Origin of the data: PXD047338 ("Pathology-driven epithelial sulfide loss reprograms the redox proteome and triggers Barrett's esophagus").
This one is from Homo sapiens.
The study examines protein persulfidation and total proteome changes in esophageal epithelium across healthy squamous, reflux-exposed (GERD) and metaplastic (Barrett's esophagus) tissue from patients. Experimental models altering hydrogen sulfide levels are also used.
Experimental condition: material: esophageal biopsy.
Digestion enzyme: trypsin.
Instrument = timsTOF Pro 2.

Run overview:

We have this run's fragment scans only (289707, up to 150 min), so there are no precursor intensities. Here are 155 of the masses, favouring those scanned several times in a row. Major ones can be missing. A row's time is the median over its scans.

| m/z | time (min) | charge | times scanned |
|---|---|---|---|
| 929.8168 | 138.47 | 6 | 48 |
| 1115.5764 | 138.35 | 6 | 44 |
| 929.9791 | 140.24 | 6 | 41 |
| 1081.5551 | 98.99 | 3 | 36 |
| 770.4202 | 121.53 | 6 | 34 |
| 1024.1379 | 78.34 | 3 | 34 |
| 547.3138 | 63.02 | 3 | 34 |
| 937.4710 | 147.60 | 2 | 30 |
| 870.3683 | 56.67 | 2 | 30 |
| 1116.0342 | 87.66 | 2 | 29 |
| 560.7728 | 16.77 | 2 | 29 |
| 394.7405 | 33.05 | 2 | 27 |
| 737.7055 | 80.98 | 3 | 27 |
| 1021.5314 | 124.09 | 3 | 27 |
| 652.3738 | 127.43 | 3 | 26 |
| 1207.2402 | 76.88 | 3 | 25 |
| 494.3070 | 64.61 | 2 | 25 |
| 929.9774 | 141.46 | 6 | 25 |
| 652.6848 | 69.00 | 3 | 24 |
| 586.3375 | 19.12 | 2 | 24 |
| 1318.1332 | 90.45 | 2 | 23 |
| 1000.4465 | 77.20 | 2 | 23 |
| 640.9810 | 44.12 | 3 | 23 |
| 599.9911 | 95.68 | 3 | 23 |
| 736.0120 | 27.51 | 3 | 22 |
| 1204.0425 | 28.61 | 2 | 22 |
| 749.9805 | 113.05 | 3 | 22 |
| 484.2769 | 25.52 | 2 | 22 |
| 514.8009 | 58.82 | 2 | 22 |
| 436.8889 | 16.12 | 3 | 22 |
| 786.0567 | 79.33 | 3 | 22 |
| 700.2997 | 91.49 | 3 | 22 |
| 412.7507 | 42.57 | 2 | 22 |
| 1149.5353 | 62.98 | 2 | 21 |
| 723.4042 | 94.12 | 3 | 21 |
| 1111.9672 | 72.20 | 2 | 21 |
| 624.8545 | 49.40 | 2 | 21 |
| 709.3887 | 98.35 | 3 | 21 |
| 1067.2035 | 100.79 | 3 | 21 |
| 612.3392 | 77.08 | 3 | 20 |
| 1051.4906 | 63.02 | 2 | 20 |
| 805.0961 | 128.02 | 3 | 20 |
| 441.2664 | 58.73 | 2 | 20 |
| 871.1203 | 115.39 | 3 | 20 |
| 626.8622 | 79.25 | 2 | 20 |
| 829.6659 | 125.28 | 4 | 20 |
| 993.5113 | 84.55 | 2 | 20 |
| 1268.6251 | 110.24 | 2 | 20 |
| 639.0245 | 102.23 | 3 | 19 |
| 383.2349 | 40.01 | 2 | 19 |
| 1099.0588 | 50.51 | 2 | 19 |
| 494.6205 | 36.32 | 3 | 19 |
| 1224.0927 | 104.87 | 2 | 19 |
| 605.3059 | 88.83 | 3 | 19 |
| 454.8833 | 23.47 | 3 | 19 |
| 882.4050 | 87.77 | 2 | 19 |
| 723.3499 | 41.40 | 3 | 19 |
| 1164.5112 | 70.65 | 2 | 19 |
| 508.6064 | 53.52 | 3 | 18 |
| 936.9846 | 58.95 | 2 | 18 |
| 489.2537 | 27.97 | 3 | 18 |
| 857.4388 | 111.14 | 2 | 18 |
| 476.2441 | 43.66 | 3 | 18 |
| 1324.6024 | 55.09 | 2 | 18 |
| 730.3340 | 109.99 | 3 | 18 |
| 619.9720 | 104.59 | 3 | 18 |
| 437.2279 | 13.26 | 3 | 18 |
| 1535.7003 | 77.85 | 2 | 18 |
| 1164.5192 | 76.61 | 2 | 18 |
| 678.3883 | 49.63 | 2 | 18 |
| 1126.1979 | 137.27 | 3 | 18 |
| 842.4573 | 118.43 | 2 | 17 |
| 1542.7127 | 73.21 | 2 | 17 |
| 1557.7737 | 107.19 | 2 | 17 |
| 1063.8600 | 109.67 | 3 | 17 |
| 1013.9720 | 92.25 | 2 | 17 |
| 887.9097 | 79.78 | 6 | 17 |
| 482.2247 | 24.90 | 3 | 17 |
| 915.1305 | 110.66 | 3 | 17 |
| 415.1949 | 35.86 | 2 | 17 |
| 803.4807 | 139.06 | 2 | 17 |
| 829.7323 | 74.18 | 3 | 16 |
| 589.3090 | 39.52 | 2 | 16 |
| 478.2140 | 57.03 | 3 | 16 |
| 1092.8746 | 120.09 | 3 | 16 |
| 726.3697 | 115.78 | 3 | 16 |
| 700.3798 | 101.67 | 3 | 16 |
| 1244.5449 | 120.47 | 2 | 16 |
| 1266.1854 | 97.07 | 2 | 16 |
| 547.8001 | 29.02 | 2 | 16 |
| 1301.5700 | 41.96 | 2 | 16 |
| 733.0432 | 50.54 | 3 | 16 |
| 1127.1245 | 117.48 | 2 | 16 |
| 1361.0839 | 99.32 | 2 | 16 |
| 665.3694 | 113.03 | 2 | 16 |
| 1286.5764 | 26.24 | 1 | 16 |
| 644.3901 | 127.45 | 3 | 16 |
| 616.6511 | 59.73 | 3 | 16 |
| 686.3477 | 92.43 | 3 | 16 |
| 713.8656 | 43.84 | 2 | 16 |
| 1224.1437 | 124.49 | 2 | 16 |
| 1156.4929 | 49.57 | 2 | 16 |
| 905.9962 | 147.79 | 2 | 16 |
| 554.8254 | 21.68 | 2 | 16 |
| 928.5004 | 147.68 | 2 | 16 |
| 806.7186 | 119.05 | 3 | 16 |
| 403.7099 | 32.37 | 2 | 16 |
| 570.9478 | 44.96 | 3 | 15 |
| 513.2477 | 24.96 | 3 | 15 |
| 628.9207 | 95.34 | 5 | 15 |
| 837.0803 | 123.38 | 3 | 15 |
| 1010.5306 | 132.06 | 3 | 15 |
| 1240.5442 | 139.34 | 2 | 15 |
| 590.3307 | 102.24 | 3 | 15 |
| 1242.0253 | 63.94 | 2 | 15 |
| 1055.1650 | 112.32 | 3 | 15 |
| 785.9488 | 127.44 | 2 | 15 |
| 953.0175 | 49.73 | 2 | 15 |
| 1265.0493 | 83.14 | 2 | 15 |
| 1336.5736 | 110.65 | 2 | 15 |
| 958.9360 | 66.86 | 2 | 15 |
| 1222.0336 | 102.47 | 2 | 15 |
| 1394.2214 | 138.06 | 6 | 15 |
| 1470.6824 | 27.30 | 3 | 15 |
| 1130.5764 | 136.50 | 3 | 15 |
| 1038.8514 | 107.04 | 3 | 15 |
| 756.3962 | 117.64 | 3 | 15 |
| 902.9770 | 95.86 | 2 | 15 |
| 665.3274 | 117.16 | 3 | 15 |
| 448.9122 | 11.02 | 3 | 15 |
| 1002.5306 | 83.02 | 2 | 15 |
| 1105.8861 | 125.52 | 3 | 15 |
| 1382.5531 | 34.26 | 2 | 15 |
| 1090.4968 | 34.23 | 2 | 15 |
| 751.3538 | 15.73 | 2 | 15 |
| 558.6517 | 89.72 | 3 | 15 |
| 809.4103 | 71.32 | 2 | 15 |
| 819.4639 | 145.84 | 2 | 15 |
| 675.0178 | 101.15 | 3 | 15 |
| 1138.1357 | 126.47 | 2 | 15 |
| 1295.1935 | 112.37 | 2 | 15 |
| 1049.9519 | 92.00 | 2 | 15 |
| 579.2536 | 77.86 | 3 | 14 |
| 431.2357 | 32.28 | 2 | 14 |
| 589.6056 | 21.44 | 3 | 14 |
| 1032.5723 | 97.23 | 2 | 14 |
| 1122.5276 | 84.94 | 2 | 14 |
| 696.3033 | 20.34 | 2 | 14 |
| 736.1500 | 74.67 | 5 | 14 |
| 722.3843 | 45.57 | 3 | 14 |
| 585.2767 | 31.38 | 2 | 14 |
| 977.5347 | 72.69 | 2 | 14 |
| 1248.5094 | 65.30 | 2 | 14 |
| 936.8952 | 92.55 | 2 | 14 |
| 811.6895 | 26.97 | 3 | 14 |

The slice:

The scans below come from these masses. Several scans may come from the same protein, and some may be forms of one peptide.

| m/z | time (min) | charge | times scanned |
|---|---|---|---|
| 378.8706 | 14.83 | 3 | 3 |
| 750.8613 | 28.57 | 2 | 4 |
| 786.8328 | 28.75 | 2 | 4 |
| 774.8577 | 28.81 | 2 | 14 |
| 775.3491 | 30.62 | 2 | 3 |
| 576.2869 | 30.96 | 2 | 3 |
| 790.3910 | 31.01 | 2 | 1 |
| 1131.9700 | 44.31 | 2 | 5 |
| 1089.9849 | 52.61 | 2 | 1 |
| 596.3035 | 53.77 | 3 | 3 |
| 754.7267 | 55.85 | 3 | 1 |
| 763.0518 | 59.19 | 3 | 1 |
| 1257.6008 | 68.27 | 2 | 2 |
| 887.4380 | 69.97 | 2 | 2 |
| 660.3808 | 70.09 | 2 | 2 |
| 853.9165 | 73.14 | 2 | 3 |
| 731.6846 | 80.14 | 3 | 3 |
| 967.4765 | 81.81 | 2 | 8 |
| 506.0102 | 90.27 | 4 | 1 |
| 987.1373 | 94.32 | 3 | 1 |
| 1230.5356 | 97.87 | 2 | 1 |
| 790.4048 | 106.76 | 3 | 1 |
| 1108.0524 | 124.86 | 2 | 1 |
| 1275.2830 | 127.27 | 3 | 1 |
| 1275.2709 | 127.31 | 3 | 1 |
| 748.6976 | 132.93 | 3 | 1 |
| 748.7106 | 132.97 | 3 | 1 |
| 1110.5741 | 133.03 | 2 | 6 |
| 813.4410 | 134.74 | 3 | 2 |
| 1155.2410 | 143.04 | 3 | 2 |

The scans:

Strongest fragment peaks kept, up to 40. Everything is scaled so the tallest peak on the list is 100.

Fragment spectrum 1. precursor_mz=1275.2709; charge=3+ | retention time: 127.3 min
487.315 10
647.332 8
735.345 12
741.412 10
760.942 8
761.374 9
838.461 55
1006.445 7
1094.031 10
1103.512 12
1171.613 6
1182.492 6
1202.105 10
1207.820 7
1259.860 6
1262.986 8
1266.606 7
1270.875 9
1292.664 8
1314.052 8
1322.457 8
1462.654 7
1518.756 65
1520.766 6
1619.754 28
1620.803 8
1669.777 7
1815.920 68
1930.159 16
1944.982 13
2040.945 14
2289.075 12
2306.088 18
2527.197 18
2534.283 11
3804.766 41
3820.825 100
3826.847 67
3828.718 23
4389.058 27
Top hit: DFQTLENWM[Oxidation]LQTLNEEPVTPEPEVEPPSAPELK
Conf.: low, 60%
Next best: none close
Source protein: Thioredoxin domain-containing protein 5 (TXNDC5, Q8NBS9), if the peptide is right
Assignments: y(7) at 741.412, y(8) at 838.461, y(12) at 1292.664, y(14) at 1518.756, b(13)-NH3 at 1619.754, y(17) at 1815.920, y(18) at 1944.982

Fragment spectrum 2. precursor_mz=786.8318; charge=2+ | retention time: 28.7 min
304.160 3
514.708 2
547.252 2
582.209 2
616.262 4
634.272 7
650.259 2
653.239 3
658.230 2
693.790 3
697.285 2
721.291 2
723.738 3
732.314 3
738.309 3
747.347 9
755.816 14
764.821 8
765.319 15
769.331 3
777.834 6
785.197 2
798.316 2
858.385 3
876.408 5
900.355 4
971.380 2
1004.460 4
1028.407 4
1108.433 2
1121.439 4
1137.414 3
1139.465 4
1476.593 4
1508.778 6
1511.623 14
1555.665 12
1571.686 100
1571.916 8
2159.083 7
Top hit: SVTEQGAELSNEER and an aluminium ion in place of three protons (+23.958 Da), position not fixed by the fragments
Conf.: low, 40%
Next best: none close
Source protein: 14-3-3 protein zeta/delta (YWHAZ, P63104), if the peptide is right
Assignments: y(2) at 304.160, y(4) at 547.252, y(5)-H2O at 616.262, y(5) at 634.272, y(12)++ at 693.790, b(7) at 697.285, precursor-H2O++ at 777.834, y(7)-H2O at 858.385, y(7) at 876.408, y(9) at 1004.460

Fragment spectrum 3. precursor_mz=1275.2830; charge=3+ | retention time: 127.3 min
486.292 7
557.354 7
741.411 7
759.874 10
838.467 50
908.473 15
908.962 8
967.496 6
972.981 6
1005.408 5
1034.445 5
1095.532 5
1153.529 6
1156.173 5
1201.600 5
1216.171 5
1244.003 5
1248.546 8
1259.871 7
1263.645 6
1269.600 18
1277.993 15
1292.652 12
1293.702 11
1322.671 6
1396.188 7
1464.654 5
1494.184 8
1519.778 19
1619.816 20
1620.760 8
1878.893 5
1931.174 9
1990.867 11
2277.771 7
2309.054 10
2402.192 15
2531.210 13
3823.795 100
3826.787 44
Top hit: DFQTLENWM[Oxidation]LQTLNEEPVTPEPEVEPPSAPELK
Conf.: high, 90%
Next best: none close
Source protein: Thioredoxin domain-containing protein 5 (TXNDC5, Q8NBS9)
Assignments: y(4) at 486.292, y(7) at 741.411, y(14)++ at 759.874, y(8) at 838.467, y(17)++ at 908.473, y(9) at 967.496, y(18)++ at 972.981, b(8) at 1034.445, y(22)++ at 1201.600, precursor-NH3+++ at 1269.600, y(12) at 1292.652, y(15) at 1619.816, b(16)-H2O at 1990.867, y(22) at 2402.192, precursor at 3823.795

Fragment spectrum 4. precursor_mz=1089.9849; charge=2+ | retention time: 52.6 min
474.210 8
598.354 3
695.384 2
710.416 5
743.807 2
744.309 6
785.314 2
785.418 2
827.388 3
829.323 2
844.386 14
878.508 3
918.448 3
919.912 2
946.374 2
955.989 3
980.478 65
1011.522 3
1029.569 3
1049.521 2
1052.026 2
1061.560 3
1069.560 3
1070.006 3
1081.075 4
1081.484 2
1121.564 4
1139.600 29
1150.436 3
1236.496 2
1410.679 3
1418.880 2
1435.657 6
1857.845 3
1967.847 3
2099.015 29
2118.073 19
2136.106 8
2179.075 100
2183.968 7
Top hit: AENNSEVGASGYGVP[Oxidation]GPTWDR
Conf.: very low, 25%
Next best: AENNSEVGASGYGVPGPTW[Oxidation]DR (very low, 5%)
These differ only in where the modification sits.
Source protein: ATP-dependent RNA helicase A (DHX9, Q08211), if the peptide is right
Assignments for the leading candidate: b(7) at 744.309, y(7) at 844.386, precursor-NH3++ at 1081.484, b(13) at 1236.496, y(14) at 1435.657

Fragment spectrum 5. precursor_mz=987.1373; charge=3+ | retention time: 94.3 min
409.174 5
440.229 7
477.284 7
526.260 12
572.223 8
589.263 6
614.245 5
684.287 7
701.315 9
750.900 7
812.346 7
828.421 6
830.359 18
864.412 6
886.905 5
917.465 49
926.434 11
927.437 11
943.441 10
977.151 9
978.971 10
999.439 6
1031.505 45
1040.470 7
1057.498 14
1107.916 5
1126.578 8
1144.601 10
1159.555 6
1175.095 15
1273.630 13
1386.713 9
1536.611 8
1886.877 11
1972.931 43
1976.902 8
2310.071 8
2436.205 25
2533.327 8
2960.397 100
Top hit: no reliable match
Several fragments fit a peptide of similar m/z: DTANWLEINPDTGAISTR (2+, m/z 987.48): y(9) at 917.465, y(10) at 1031.505, b(9) at 1057.498, y(11) at 1144.601, y(12) at 1273.630

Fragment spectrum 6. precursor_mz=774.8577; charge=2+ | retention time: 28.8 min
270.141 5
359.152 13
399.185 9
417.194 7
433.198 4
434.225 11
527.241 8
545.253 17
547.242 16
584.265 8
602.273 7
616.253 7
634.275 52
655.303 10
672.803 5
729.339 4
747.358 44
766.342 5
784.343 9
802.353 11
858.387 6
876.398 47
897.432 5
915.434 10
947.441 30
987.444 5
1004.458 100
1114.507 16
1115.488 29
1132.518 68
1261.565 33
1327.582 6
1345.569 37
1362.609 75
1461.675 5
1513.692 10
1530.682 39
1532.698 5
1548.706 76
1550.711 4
Top hit: SVTEQGAELSNEER
Conf.: very high, 99%
Next best: none close
Source protein: 14-3-3 protein zeta/delta (YWHAZ, P63104)
Assignments: b(3)-H2O at 270.141, TEQ internal at 359.152, b(4)-H2O at 399.185, b(4) at 417.194, y(3) at 433.198, b(5)-H2O at 527.241, b(5) at 545.253, y(4) at 547.242, b(6)-H2O at 584.265, b(6) at 602.273, y(5) at 634.275, b(7)-H2O at 655.303, y(12)-H2O++ at 672.803, y(6)-H2O at 729.339, y(6) at 747.358, precursor-NH3++ at 766.342, b(8)-H2O at 784.343, b(8) at 802.353, y(7)-H2O at 858.387, y(7) at 876.398, b(9)-H2O at 897.432, b(9) at 915.434, y(8) at 947.441, y(9)-NH3 at 987.444, y(9) at 1004.458, y(10)-H2O at 1114.507, y(10)-NH3 at 1115.488, y(10) at 1132.518, y(11) at 1261.565, y(12)-NH3 at 1345.569, y(12) at 1362.609, y(13) at 1461.675, precursor at 1548.706

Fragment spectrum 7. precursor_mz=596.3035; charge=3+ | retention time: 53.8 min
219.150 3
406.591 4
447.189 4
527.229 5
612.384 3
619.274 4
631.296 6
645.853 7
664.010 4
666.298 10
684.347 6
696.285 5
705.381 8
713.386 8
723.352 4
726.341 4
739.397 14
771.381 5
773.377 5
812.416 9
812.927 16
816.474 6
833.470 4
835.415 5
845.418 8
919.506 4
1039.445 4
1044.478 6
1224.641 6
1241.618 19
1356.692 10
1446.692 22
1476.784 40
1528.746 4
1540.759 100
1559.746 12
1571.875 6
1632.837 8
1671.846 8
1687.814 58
Top hit: VFDAIM[Oxidation]NFKKEETAK
Conf.: high, 90%
Next best: none close
Source protein: Elongation factor 2 (EEF2, P13639)
Assignments: a(2) at 219.150, DAIM[Oxidation] internal at 447.189, y(6) at 705.381, y(12)++ at 713.386, b(12)-NH3++ at 726.341, y(7) at 833.470, y(14)-H2O++ at 835.415, y(10) at 1241.618, y(13) at 1540.759, y(14) at 1687.814

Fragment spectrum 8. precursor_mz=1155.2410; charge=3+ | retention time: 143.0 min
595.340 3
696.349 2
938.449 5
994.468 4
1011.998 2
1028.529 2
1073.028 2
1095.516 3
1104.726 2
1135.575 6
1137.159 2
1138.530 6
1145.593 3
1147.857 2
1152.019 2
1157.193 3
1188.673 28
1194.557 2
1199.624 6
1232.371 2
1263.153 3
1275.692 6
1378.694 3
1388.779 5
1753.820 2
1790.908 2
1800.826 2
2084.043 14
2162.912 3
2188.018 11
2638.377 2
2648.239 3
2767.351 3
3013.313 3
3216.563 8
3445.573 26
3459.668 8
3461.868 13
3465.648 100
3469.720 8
Top hit: SGSISYTELQQALSQM[Oxidation]GYNLSPQFTQLLVSR at M+1
Conf.: low, 50%
Next best: SGSISYTELQQALSQM[Oxidation]GYN[Deamidated]LSPQFTQLLVSR (very low, 5%)
Source protein: Peflin (PEF1, Q9UBV8), if the peptide is right
Assignments for the leading candidate: b(9) at 938.449, y(10) at 1188.673, b(11) at 1194.557, y(22)++ at 1263.153, y(11) at 1275.692, b(13) at 1378.694, y(12) at 1388.779, b(20) at 2188.018, y(23) at 2638.377

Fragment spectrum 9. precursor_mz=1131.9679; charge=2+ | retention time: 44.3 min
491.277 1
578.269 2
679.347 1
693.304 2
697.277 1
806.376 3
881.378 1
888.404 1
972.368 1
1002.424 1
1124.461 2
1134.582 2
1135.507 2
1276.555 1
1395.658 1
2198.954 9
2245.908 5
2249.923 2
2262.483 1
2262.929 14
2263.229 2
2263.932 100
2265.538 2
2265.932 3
Top hit: LMTIM[Dioxidation]DSM[Oxidation]NDQELDSTDGAK
Conf.: very low, 15%
Next best: LM[Dioxidation]TIMDSM[Oxidation]NDQELDSTDGAK (very low, 10%); LM[Dioxidation]TIM[Oxidation]DSMNDQELDSTDGAK (very low, 10%)
These differ only in where the modification sits.
Source protein: Signal recognition particle subunit SRP54 (SRP54, P61011), if the peptide is right
Assignments for the leading candidate: y(6) at 578.269, y(7) at 693.304, y(8) at 806.376, precursor at 2262.929

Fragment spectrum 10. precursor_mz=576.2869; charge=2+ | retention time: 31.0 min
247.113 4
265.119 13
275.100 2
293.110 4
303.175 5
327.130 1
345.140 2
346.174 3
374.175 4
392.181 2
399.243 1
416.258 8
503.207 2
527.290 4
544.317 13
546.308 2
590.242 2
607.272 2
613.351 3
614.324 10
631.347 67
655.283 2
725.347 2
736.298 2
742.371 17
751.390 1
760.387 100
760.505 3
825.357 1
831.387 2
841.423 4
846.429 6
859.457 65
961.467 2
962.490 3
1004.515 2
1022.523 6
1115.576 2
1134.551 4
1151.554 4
Top hit: EYVESQLQR
Conf.: very high, 99%
Next best: none close
Source protein: Thioredoxin domain-containing protein 5 (TXNDC5, Q8NBS9)
Assignments: a(2) at 265.119, b(2)-H2O at 275.100, b(2) at 293.110, y(2) at 303.175, ESQ-H2O internal at 327.130, ESQ internal at 345.140, b(3) at 392.181, y(3) at 416.258, b(4)-H2O at 503.207, y(4)-NH3 at 527.290, y(4) at 544.317, b(5)-H2O at 590.242, y(5)-NH3 at 614.324, y(5) at 631.347, y(6)-H2O at 742.371, y(6) at 760.387, b(7)-H2O at 831.387, y(7) at 859.457, y(8)-H2O at 1004.515, y(8) at 1022.523, precursor at 1151.554

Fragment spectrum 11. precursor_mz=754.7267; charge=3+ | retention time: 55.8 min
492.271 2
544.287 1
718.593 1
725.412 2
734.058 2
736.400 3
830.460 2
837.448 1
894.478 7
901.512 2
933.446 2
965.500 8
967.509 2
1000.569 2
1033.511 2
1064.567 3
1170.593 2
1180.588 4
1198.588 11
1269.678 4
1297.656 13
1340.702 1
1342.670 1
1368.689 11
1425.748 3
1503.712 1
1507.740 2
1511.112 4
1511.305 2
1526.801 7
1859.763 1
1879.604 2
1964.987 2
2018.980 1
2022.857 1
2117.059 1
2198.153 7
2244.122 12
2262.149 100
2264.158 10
Top hit: KRGHVFEESQVAGTPM[Oxidation]FVVK
Conf.: high, 90%
Next best: none close
Source protein: Elongation factor 2 (EEF2, P13639)
Assignments: b(6) at 725.412, y(6) at 736.400, y(7) at 837.448, y(8) at 894.478, y(9)-CH4SO at 901.512, y(9) at 965.500, y(10)-CH4SO at 1000.569, y(10) at 1064.567, a(10) at 1170.593, b(10)-H2O at 1180.588, b(10) at 1198.588, b(11) at 1297.656, a(12) at 1340.702, b(12) at 1368.689, b(13) at 1425.748, b(14) at 1526.801, y(19)-NH3 at 2117.059, precursor at 2262.149

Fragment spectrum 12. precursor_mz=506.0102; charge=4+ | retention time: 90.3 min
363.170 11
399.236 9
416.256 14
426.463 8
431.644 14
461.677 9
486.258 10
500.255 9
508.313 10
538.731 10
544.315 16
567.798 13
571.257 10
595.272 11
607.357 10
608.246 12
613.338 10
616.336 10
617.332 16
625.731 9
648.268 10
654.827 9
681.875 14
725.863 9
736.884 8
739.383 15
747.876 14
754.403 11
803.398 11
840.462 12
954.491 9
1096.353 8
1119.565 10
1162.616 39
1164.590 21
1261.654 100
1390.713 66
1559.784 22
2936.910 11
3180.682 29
Against scan 10, this peptide measures about 869.45 Da heavier. Recurring here: scan 10's y(3) and y(4). Moved by the same mass: scan 10's b(3) to 1261.654 (b(10) here).
Top hit: RDLESLREYVESQLQR
Conf.: high, 90%
Next best: none close
Source protein: Thioredoxin domain-containing protein 5 (TXNDC5, Q8NBS9)
Assignments: y(3)-NH3 at 399.236, y(3) at 416.256, b(8)++ at 500.255, y(4) at 544.315, y(5)-H2O at 613.338, y(12)++ at 754.403, b(13)++ at 803.398, b(10) at 1261.654, b(11) at 1390.713

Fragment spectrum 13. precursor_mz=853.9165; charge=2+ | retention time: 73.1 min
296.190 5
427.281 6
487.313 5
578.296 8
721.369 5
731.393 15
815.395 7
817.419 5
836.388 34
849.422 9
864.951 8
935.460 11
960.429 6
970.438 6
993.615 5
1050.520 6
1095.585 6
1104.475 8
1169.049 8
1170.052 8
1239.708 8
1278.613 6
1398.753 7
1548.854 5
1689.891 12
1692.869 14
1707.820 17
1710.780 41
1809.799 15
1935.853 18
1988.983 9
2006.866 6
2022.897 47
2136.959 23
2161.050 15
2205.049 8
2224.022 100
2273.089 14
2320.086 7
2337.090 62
Top hit: no confident match

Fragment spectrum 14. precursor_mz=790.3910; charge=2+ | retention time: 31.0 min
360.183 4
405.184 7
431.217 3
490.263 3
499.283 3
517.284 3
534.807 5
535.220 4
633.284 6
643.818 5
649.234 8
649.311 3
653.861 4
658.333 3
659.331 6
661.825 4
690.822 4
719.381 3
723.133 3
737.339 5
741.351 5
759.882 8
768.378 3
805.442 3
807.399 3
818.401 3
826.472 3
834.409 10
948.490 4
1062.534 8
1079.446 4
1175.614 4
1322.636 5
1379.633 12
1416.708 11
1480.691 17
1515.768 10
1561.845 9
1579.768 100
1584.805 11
Top hit: VTGM[Oxidation]IDLDTSKNNR
Conf.: very high, 99%
Next best: none close
Source protein: Oxysterol-binding protein-related protein 2 (OSBPL2, Q9H1P3)
Assignments: b(4) at 405.184, b(6) at 633.284, y(11)++ at 661.825, y(6) at 719.381, y(7) at 834.409, y(9) at 1062.534, y(10) at 1175.614, y(11) at 1322.636, y(12) at 1379.633, y(13)-CH4SO at 1416.708, y(13) at 1480.691

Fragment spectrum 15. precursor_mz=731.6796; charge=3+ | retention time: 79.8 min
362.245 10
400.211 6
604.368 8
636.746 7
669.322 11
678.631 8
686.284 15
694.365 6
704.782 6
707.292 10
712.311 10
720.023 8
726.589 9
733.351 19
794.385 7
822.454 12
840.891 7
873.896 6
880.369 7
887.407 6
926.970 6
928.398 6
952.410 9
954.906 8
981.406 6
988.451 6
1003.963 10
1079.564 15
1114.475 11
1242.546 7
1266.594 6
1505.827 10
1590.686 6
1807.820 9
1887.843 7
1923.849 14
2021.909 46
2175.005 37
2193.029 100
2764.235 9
Top hit: unidentified

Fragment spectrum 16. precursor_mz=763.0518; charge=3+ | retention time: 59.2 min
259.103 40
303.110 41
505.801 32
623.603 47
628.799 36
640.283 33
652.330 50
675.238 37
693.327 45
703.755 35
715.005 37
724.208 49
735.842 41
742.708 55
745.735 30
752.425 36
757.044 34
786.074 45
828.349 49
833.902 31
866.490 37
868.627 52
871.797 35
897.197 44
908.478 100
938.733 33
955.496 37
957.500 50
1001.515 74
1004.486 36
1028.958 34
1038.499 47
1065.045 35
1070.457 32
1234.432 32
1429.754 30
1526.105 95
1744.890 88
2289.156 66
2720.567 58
Top hit: unidentified

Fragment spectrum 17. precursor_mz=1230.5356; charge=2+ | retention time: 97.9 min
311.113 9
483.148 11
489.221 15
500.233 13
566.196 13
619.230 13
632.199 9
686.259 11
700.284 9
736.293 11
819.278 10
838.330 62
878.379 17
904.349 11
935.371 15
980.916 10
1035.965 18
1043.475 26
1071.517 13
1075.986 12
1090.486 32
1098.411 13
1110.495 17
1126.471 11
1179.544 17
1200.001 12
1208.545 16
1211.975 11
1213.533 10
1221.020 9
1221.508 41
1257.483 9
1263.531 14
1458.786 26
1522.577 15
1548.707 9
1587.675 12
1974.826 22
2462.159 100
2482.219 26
Top hit: unknown

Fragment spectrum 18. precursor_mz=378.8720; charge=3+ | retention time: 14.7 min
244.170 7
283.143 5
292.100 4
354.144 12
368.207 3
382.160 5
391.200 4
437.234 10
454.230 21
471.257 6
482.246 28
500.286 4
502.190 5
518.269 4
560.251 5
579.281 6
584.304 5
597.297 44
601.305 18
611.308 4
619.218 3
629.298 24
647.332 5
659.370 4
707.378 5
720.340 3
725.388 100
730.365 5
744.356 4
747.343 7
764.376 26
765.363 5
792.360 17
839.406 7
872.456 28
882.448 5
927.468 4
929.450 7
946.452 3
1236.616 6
Top hit: VYFKDTHPK
Conf.: high, 90%
Next best: none close
Source protein: NADH-cytochrome b5 reductase 3 (CYB5R3, P00387)
Assignments: y(2) at 244.170, y(8)++ at 518.269, y(5)-H2O at 579.281, y(5) at 597.297, y(6)-H2O at 707.378, y(6) at 725.388, y(7) at 872.456

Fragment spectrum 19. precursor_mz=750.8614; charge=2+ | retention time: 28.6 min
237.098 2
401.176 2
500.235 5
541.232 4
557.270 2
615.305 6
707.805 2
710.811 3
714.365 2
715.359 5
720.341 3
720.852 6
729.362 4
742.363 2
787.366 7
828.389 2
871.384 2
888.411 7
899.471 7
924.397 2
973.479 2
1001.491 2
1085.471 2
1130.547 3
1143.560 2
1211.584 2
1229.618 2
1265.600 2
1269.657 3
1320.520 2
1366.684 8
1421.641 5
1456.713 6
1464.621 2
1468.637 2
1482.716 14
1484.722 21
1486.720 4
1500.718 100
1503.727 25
Top hit: none found

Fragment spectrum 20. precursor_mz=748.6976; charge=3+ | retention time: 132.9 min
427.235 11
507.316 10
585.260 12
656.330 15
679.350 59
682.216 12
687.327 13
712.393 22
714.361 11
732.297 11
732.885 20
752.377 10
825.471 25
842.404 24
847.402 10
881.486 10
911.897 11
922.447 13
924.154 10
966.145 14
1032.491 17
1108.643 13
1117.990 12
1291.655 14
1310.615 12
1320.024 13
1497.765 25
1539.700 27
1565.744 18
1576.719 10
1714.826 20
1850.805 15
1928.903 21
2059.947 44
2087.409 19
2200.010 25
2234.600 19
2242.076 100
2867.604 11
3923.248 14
Top hit: ALLELQLEPEELYQTFQR + an aluminium ion in place of three protons (+23.958 Da) (site open)
Conf.: low, 40%
Next best: none close
Source protein: Elongation factor 2 (EEF2, P13639), if the peptide is right
Assignments: y(5) at 679.350, y(16)+++ at 687.327, y(6) at 842.404, y(10) at 1310.615, b(13) at 1565.744, y(12) at 1576.719, y(15)-H2O at 1928.903, y(16) at 2059.947

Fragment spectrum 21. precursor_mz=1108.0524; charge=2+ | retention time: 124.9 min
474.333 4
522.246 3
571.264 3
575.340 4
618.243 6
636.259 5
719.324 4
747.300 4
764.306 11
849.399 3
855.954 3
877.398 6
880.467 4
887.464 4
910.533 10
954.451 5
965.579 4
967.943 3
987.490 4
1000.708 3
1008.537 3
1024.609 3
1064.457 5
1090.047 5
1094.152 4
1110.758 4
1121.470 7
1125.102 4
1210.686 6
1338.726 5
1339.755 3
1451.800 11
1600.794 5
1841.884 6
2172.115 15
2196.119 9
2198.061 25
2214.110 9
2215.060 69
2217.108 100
Top hit: unknown

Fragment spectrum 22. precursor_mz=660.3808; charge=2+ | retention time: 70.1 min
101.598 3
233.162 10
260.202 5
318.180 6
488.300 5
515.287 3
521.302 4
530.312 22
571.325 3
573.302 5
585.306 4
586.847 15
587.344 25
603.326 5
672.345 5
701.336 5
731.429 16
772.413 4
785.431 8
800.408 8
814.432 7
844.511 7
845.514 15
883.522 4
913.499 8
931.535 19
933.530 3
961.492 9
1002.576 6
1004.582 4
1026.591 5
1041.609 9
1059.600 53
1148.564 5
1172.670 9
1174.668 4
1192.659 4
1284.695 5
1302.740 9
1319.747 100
Top hit: FLGASLKDEVLK
Conf.: very high, 99%
Next best: none close
Source protein: Small ribosomal subunit protein uS5 (RPS2, P15880)
Assignments: a(2) at 233.162, y(2) at 260.202, b(3) at 318.180, y(4) at 488.300, y(10)-H2O++ at 521.302, y(10)++ at 530.312, b(6)-H2O at 571.325, y(11)++ at 586.847, y(5) at 603.326, y(6) at 731.429, b(8)-H2O at 814.432, y(7) at 844.511, y(8) at 931.535, b(9) at 961.492, y(9) at 1002.576, y(10)-H2O at 1041.609, y(10) at 1059.600, y(11) at 1172.670, precursor at 1319.747

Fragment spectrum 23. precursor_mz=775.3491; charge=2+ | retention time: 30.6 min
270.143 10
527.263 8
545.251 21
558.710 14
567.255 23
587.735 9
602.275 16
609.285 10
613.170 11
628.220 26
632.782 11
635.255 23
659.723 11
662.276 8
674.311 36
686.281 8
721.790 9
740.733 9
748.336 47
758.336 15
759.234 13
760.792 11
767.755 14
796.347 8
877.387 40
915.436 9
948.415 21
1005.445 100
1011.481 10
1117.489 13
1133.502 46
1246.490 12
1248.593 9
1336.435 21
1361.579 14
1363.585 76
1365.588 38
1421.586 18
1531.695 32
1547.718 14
Against scan 6, this peptide measures about 0.98 Da heavier. Shared peaks include that scan's b(5), b(6) and b(9). Moved by the same mass: that scan's y(5) to 635.255, y(6) to 748.336, y(7) to 877.387, y(8) to 948.415, y(9) to 1005.445.
Top hit: SVTEQGAELSN[Deamidated]EER
Conf.: high, 95%
Next best: none close
Source protein: 14-3-3 protein zeta/delta (YWHAZ, P63104)
Assignments: b(3)-H2O at 270.143, b(5) at 545.251, y(10)++ at 567.255, b(6) at 602.275, y(5) at 635.255, y(6) at 748.336, y(7) at 877.387, b(9) at 915.436, y(8) at 948.415, y(9) at 1005.445, b(11) at 1117.489, y(10) at 1133.502, y(12) at 1363.585

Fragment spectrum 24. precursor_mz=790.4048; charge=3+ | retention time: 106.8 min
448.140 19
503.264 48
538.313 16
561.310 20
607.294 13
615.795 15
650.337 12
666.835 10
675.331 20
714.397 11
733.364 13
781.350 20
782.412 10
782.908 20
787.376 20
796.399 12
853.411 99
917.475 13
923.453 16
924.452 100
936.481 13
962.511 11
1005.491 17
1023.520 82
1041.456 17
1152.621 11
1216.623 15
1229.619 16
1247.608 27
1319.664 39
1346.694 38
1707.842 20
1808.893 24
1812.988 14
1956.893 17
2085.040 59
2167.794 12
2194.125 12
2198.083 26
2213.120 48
Top hit: GVQYLNEIKDSVVAGFQW[Oxidation]ATK
Conf.: very low, 35%
Next best: none close
Source protein: Elongation factor 2 (EEF2, P13639), if the peptide is right
Assignments: y(4)-H2O at 503.264, b(5) at 561.310, b(11)-NH3++ at 615.795, b(6) at 675.331, b(7)-NH3 at 787.376, y(6) at 796.399, y(7) at 853.411, b(8) at 917.475, y(8) at 924.452, y(9)-H2O at 1005.491, y(9) at 1023.520, b(11)-H2O at 1229.619, b(11) at 1247.608, b(12) at 1346.694, y(16) at 1808.893, y(18) at 2085.040, y(19) at 2213.120

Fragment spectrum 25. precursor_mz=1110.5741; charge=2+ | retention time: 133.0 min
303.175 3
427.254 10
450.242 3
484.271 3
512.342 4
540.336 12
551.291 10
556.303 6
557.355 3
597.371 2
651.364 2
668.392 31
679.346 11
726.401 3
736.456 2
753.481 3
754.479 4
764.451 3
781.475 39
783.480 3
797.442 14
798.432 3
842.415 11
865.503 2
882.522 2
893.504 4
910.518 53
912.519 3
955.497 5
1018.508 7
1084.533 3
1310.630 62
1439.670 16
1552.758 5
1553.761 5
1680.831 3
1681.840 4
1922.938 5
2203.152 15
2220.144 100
Top hit: ALLELQLEPEELYQTFQR
Conf.: very high, 99%
Next best: none close
Source protein: Elongation factor 2 (EEF2, P13639)
Assignments: y(2) at 303.175, b(4) at 427.254, y(3) at 450.242, LELQ internal at 484.271, a(5) at 512.342, b(5) at 540.336, y(4) at 551.291, b(6)-NH3 at 651.364, b(6) at 668.392, y(5) at 679.346, a(7) at 753.481, b(7)-NH3 at 764.451, b(7) at 781.475, y(6) at 842.415, a(8) at 882.522, b(8)-NH3 at 893.504, b(8) at 910.518, y(7) at 955.497, y(16)++ at 1018.508, y(8) at 1084.533, y(10) at 1310.630, y(11) at 1439.670, y(12) at 1552.758, y(12) isotope at 1553.761, y(13) at 1680.831, y(13) isotope at 1681.840, y(15) at 1922.938, precursor at 2220.144

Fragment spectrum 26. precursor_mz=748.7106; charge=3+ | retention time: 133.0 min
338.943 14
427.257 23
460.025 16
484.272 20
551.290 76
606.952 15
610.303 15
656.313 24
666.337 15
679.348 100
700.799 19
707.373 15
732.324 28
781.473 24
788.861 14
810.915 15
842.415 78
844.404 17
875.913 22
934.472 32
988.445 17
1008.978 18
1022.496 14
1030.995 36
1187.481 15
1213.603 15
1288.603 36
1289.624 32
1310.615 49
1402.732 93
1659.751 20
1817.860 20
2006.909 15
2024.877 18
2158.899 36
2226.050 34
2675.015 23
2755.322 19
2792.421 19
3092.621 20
Relative to scan 25, the neutral mass is about 23.98 Da heavier. The peaks in common include that scan's b(4), b(7), y(4), y(5), y(6) and y(10).
Top hit: ALLELQLEPEELYQTFQR plus an aluminium ion in place of three protons (+23.958 Da), site not determined
Conf.: high, 90%
Next best: none close
Source protein: Elongation factor 2 (EEF2, P13639)
Assignments: b(4) at 427.257, LELQ internal at 484.272, y(4) at 551.290, y(5) at 679.348, y(11)++ at 732.324, b(7) at 781.473, y(12)++ at 788.861, y(6) at 842.415, b(8) at 934.472, y(9) at 1213.603, b(11) at 1289.624, y(10) at 1310.615, b(12) at 1402.732, y(14) at 1817.860

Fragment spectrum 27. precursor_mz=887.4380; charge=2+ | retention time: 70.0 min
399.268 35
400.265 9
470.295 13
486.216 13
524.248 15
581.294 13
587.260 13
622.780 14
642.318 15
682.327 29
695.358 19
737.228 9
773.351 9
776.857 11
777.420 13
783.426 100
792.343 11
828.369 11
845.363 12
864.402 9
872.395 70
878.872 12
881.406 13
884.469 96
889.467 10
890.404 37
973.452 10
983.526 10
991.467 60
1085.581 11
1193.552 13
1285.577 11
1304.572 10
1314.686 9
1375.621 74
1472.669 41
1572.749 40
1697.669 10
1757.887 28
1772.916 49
Top hit: TETGATETVTPSEAPVLA
Conf.: high, 90%
Next best: none close
Source protein: Thioredoxin domain-containing protein 5 (TXNDC5, Q8NBS9)
Assignments: y(4) at 399.268, y(5) at 470.295, PSEAPV internal at 581.294, y(8) at 783.426, b(9)-H2O at 872.395, y(9) at 884.469, b(9) at 890.404, b(10)-H2O at 973.452, y(10) at 983.526, b(10) at 991.467, b(13) at 1304.572, y(13) at 1314.686, b(14) at 1375.621, b(15) at 1472.669

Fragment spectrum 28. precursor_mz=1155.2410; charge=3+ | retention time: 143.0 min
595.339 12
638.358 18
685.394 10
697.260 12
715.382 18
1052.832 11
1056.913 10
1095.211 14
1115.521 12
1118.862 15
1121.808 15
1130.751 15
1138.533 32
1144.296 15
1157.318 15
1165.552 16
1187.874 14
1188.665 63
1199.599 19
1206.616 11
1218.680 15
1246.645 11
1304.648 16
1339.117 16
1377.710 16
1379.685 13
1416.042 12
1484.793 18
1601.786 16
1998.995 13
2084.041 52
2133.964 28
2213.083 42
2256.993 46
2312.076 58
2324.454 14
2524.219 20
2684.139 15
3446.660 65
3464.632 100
Top hit: unassigned

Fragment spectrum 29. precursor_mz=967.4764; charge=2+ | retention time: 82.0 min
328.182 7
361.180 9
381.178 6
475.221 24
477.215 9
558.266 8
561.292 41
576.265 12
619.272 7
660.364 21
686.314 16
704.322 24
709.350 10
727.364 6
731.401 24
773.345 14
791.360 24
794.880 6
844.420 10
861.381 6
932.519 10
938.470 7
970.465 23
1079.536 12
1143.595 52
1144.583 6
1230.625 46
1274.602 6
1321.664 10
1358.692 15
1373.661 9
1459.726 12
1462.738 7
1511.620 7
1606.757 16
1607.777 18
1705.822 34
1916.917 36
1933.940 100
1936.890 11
Top hit: DIVM[Oxidation]TQSPDSLAVSLGER
Conf.: very high, 99%
Next best: none close
Source protein: Immunoglobulin kappa variable 4-1 (IGKV4-1, P06312)
Assignments: b(3) at 328.182, y(3) at 361.180, b(4) at 475.221, b(5)-H2O at 558.266, y(5) at 561.292, b(5) at 576.265, y(6) at 660.364, b(6)-H2O at 686.314, b(6) at 704.322, y(7) at 731.401, b(7)-H2O at 773.345, b(7) at 791.360, y(15)-H2O++ at 794.880, y(16)-H2O++ at 844.420, y(11) at 1143.595, y(12) at 1230.625, b(12) at 1274.602, y(13) at 1358.692, b(13) at 1373.661, y(14) at 1459.726, y(15) at 1606.757, y(16) at 1705.822, precursor at 1933.940

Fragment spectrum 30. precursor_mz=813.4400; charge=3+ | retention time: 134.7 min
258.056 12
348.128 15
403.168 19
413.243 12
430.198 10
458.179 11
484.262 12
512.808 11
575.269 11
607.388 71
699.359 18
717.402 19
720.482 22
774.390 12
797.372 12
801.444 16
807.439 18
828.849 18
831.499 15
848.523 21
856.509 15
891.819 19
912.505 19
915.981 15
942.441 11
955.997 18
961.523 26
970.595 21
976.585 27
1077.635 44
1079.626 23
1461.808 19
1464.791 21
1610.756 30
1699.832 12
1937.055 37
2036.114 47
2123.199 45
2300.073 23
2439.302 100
Top hit: DSLSVNEFKELVTQQLPHLLK
Conf.: high, 90%
Next best: none close
Source protein: Protein S100-A13 (S100A13, Q99584)
Assignments: b(10)++ at 575.269, y(5) at 607.388, y(6) at 720.482, precursor-H2O+++ at 807.439, y(7)-NH3 at 831.499, y(7) at 848.523, b(17)-H2O++ at 955.997, y(8) at 976.585, y(9) at 1077.635, y(16) at 1937.055, y(17) at 2036.114, y(18) at 2123.199

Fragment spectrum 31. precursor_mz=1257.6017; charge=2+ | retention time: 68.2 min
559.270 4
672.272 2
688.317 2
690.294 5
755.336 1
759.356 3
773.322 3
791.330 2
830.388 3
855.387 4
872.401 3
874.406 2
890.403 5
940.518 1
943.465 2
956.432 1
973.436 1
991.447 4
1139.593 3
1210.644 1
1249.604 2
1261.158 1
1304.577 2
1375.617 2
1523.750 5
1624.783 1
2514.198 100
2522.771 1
Relative to scan 27, this peptide measures about 740.33 Da heavier. The peaks in common include that scan's b(9), b(10), b(13) and b(14). Shifted by that mass: that scan's y(4) to 1139.593 (y(11) here), y(5) to 1210.644 (y(12) here), y(8) to 1523.750 (y(15) here), y(9) to 1624.783 (y(16) here).
Top hit: TETGATETVTPSEAPVLAAEPEADK
Conf.: high, 90%
Next best: none close
Source protein: Thioredoxin domain-containing protein 5 (TXNDC5, Q8NBS9)
Assignments: y(5) at 559.270, b(7)-H2O at 672.272, y(6) at 688.317, b(7) at 690.294, y(7) at 759.356, b(8)-H2O at 773.322, b(8) at 791.330, y(8) at 830.388, b(9)-H2O at 872.401, b(9) at 890.403, y(9) at 943.465, b(10)-H2O at 973.436, b(10) at 991.447, y(11) at 1139.593, y(12) at 1210.644, b(13) at 1304.577, b(14) at 1375.617, y(15) at 1523.750, y(16) at 1624.783, precursor at 2514.198

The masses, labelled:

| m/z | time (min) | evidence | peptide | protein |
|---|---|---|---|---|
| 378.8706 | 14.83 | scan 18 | VYFKDTHPK | CYB5R3 |
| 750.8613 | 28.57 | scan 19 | unknown | - |
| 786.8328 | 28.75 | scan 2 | SVTEQGAELSNEER with an aluminium ion in place of three protons (+23.958 Da); the site is not settled (only a guess) | YWHAZ, if the peptide is right |
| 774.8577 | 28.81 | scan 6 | SVTEQGAELSNEER | YWHAZ |
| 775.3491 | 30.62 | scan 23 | SVTEQGAELSN[Deamidated]EER | YWHAZ |
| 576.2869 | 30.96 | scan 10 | EYVESQLQR | TXNDC5 |
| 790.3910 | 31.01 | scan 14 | VTGM[Oxidation]IDLDTSKNNR | OSBPL2 |
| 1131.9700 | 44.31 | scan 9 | LMTIM[Dioxidation]DSM[Oxidation]NDQELDSTDGAK (only a guess) | SRP54, if the peptide is right |
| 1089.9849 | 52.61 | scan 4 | AENNSEVGASGYGVP[Oxidation]GPTWDR (only a guess) | DHX9, if the peptide is right |
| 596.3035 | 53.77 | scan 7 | VFDAIM[Oxidation]NFKKEETAK | EEF2 |
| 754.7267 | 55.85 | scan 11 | KRGHVFEESQVAGTPM[Oxidation]FVVK | EEF2 |
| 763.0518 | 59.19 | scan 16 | unknown | - |
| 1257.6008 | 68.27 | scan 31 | TETGATETVTPSEAPVLAAEPEADK | TXNDC5 |
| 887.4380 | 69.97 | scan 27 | TETGATETVTPSEAPVLA | TXNDC5 |
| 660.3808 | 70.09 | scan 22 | FLGASLKDEVLK | RPS2 |
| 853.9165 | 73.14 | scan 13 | unknown | - |
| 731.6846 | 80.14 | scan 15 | unknown | - |
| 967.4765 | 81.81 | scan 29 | DIVM[Oxidation]TQSPDSLAVSLGER | IGKV4-1 |
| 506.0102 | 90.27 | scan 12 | RDLESLREYVESQLQR | TXNDC5 |
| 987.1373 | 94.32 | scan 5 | unknown | - |
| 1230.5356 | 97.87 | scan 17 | unknown | - |
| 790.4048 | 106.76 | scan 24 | GVQYLNEIKDSVVAGFQW[Oxidation]ATK (only a guess) | EEF2, if the peptide is right |
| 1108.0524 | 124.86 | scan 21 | unknown | - |
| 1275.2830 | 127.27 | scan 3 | DFQTLENWM[Oxidation]LQTLNEEPVTPEPEVEPPSAPELK | TXNDC5 |
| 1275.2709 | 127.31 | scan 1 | DFQTLENWM[Oxidation]LQTLNEEPVTPEPEVEPPSAPELK (uncertain) | TXNDC5, if the peptide is right |
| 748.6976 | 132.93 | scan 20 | ALLELQLEPEELYQTFQR with an aluminium ion in place of three protons (+23.958 Da) (unlocalised) (only a guess) | EEF2, if the peptide is right |
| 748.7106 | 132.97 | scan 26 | ALLELQLEPEELYQTFQR plus an aluminium ion in place of three protons (+23.958 Da), site not determined | EEF2 |
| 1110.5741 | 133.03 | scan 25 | ALLELQLEPEELYQTFQR | EEF2 |
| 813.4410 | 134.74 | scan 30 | DSLSVNEFKELVTQQLPHLLK | S100A13 |
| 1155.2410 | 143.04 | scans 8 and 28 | SGSISYTELQQALSQM[Oxidation]GYNLSPQFTQLLVSR at M+1 (uncertain) | PEF1, if the peptide is right |

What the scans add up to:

- Scans 3, 10, 12, 27 and 31: 5 peptides of Thioredoxin domain-containing protein 5 (TXNDC5, Q8NBS9). These scans cover residues 156-188 and 281-321 of its 432 residues. Scan 1 may belong here too.
- Scans 7, 11, 25 and 26: 3 peptides of Elongation factor 2 (EEF2, P13639). These scans cover residues 163-180, 300-314 and 766-785 of its 858 residues. Scans 20 and 24 may belong here too.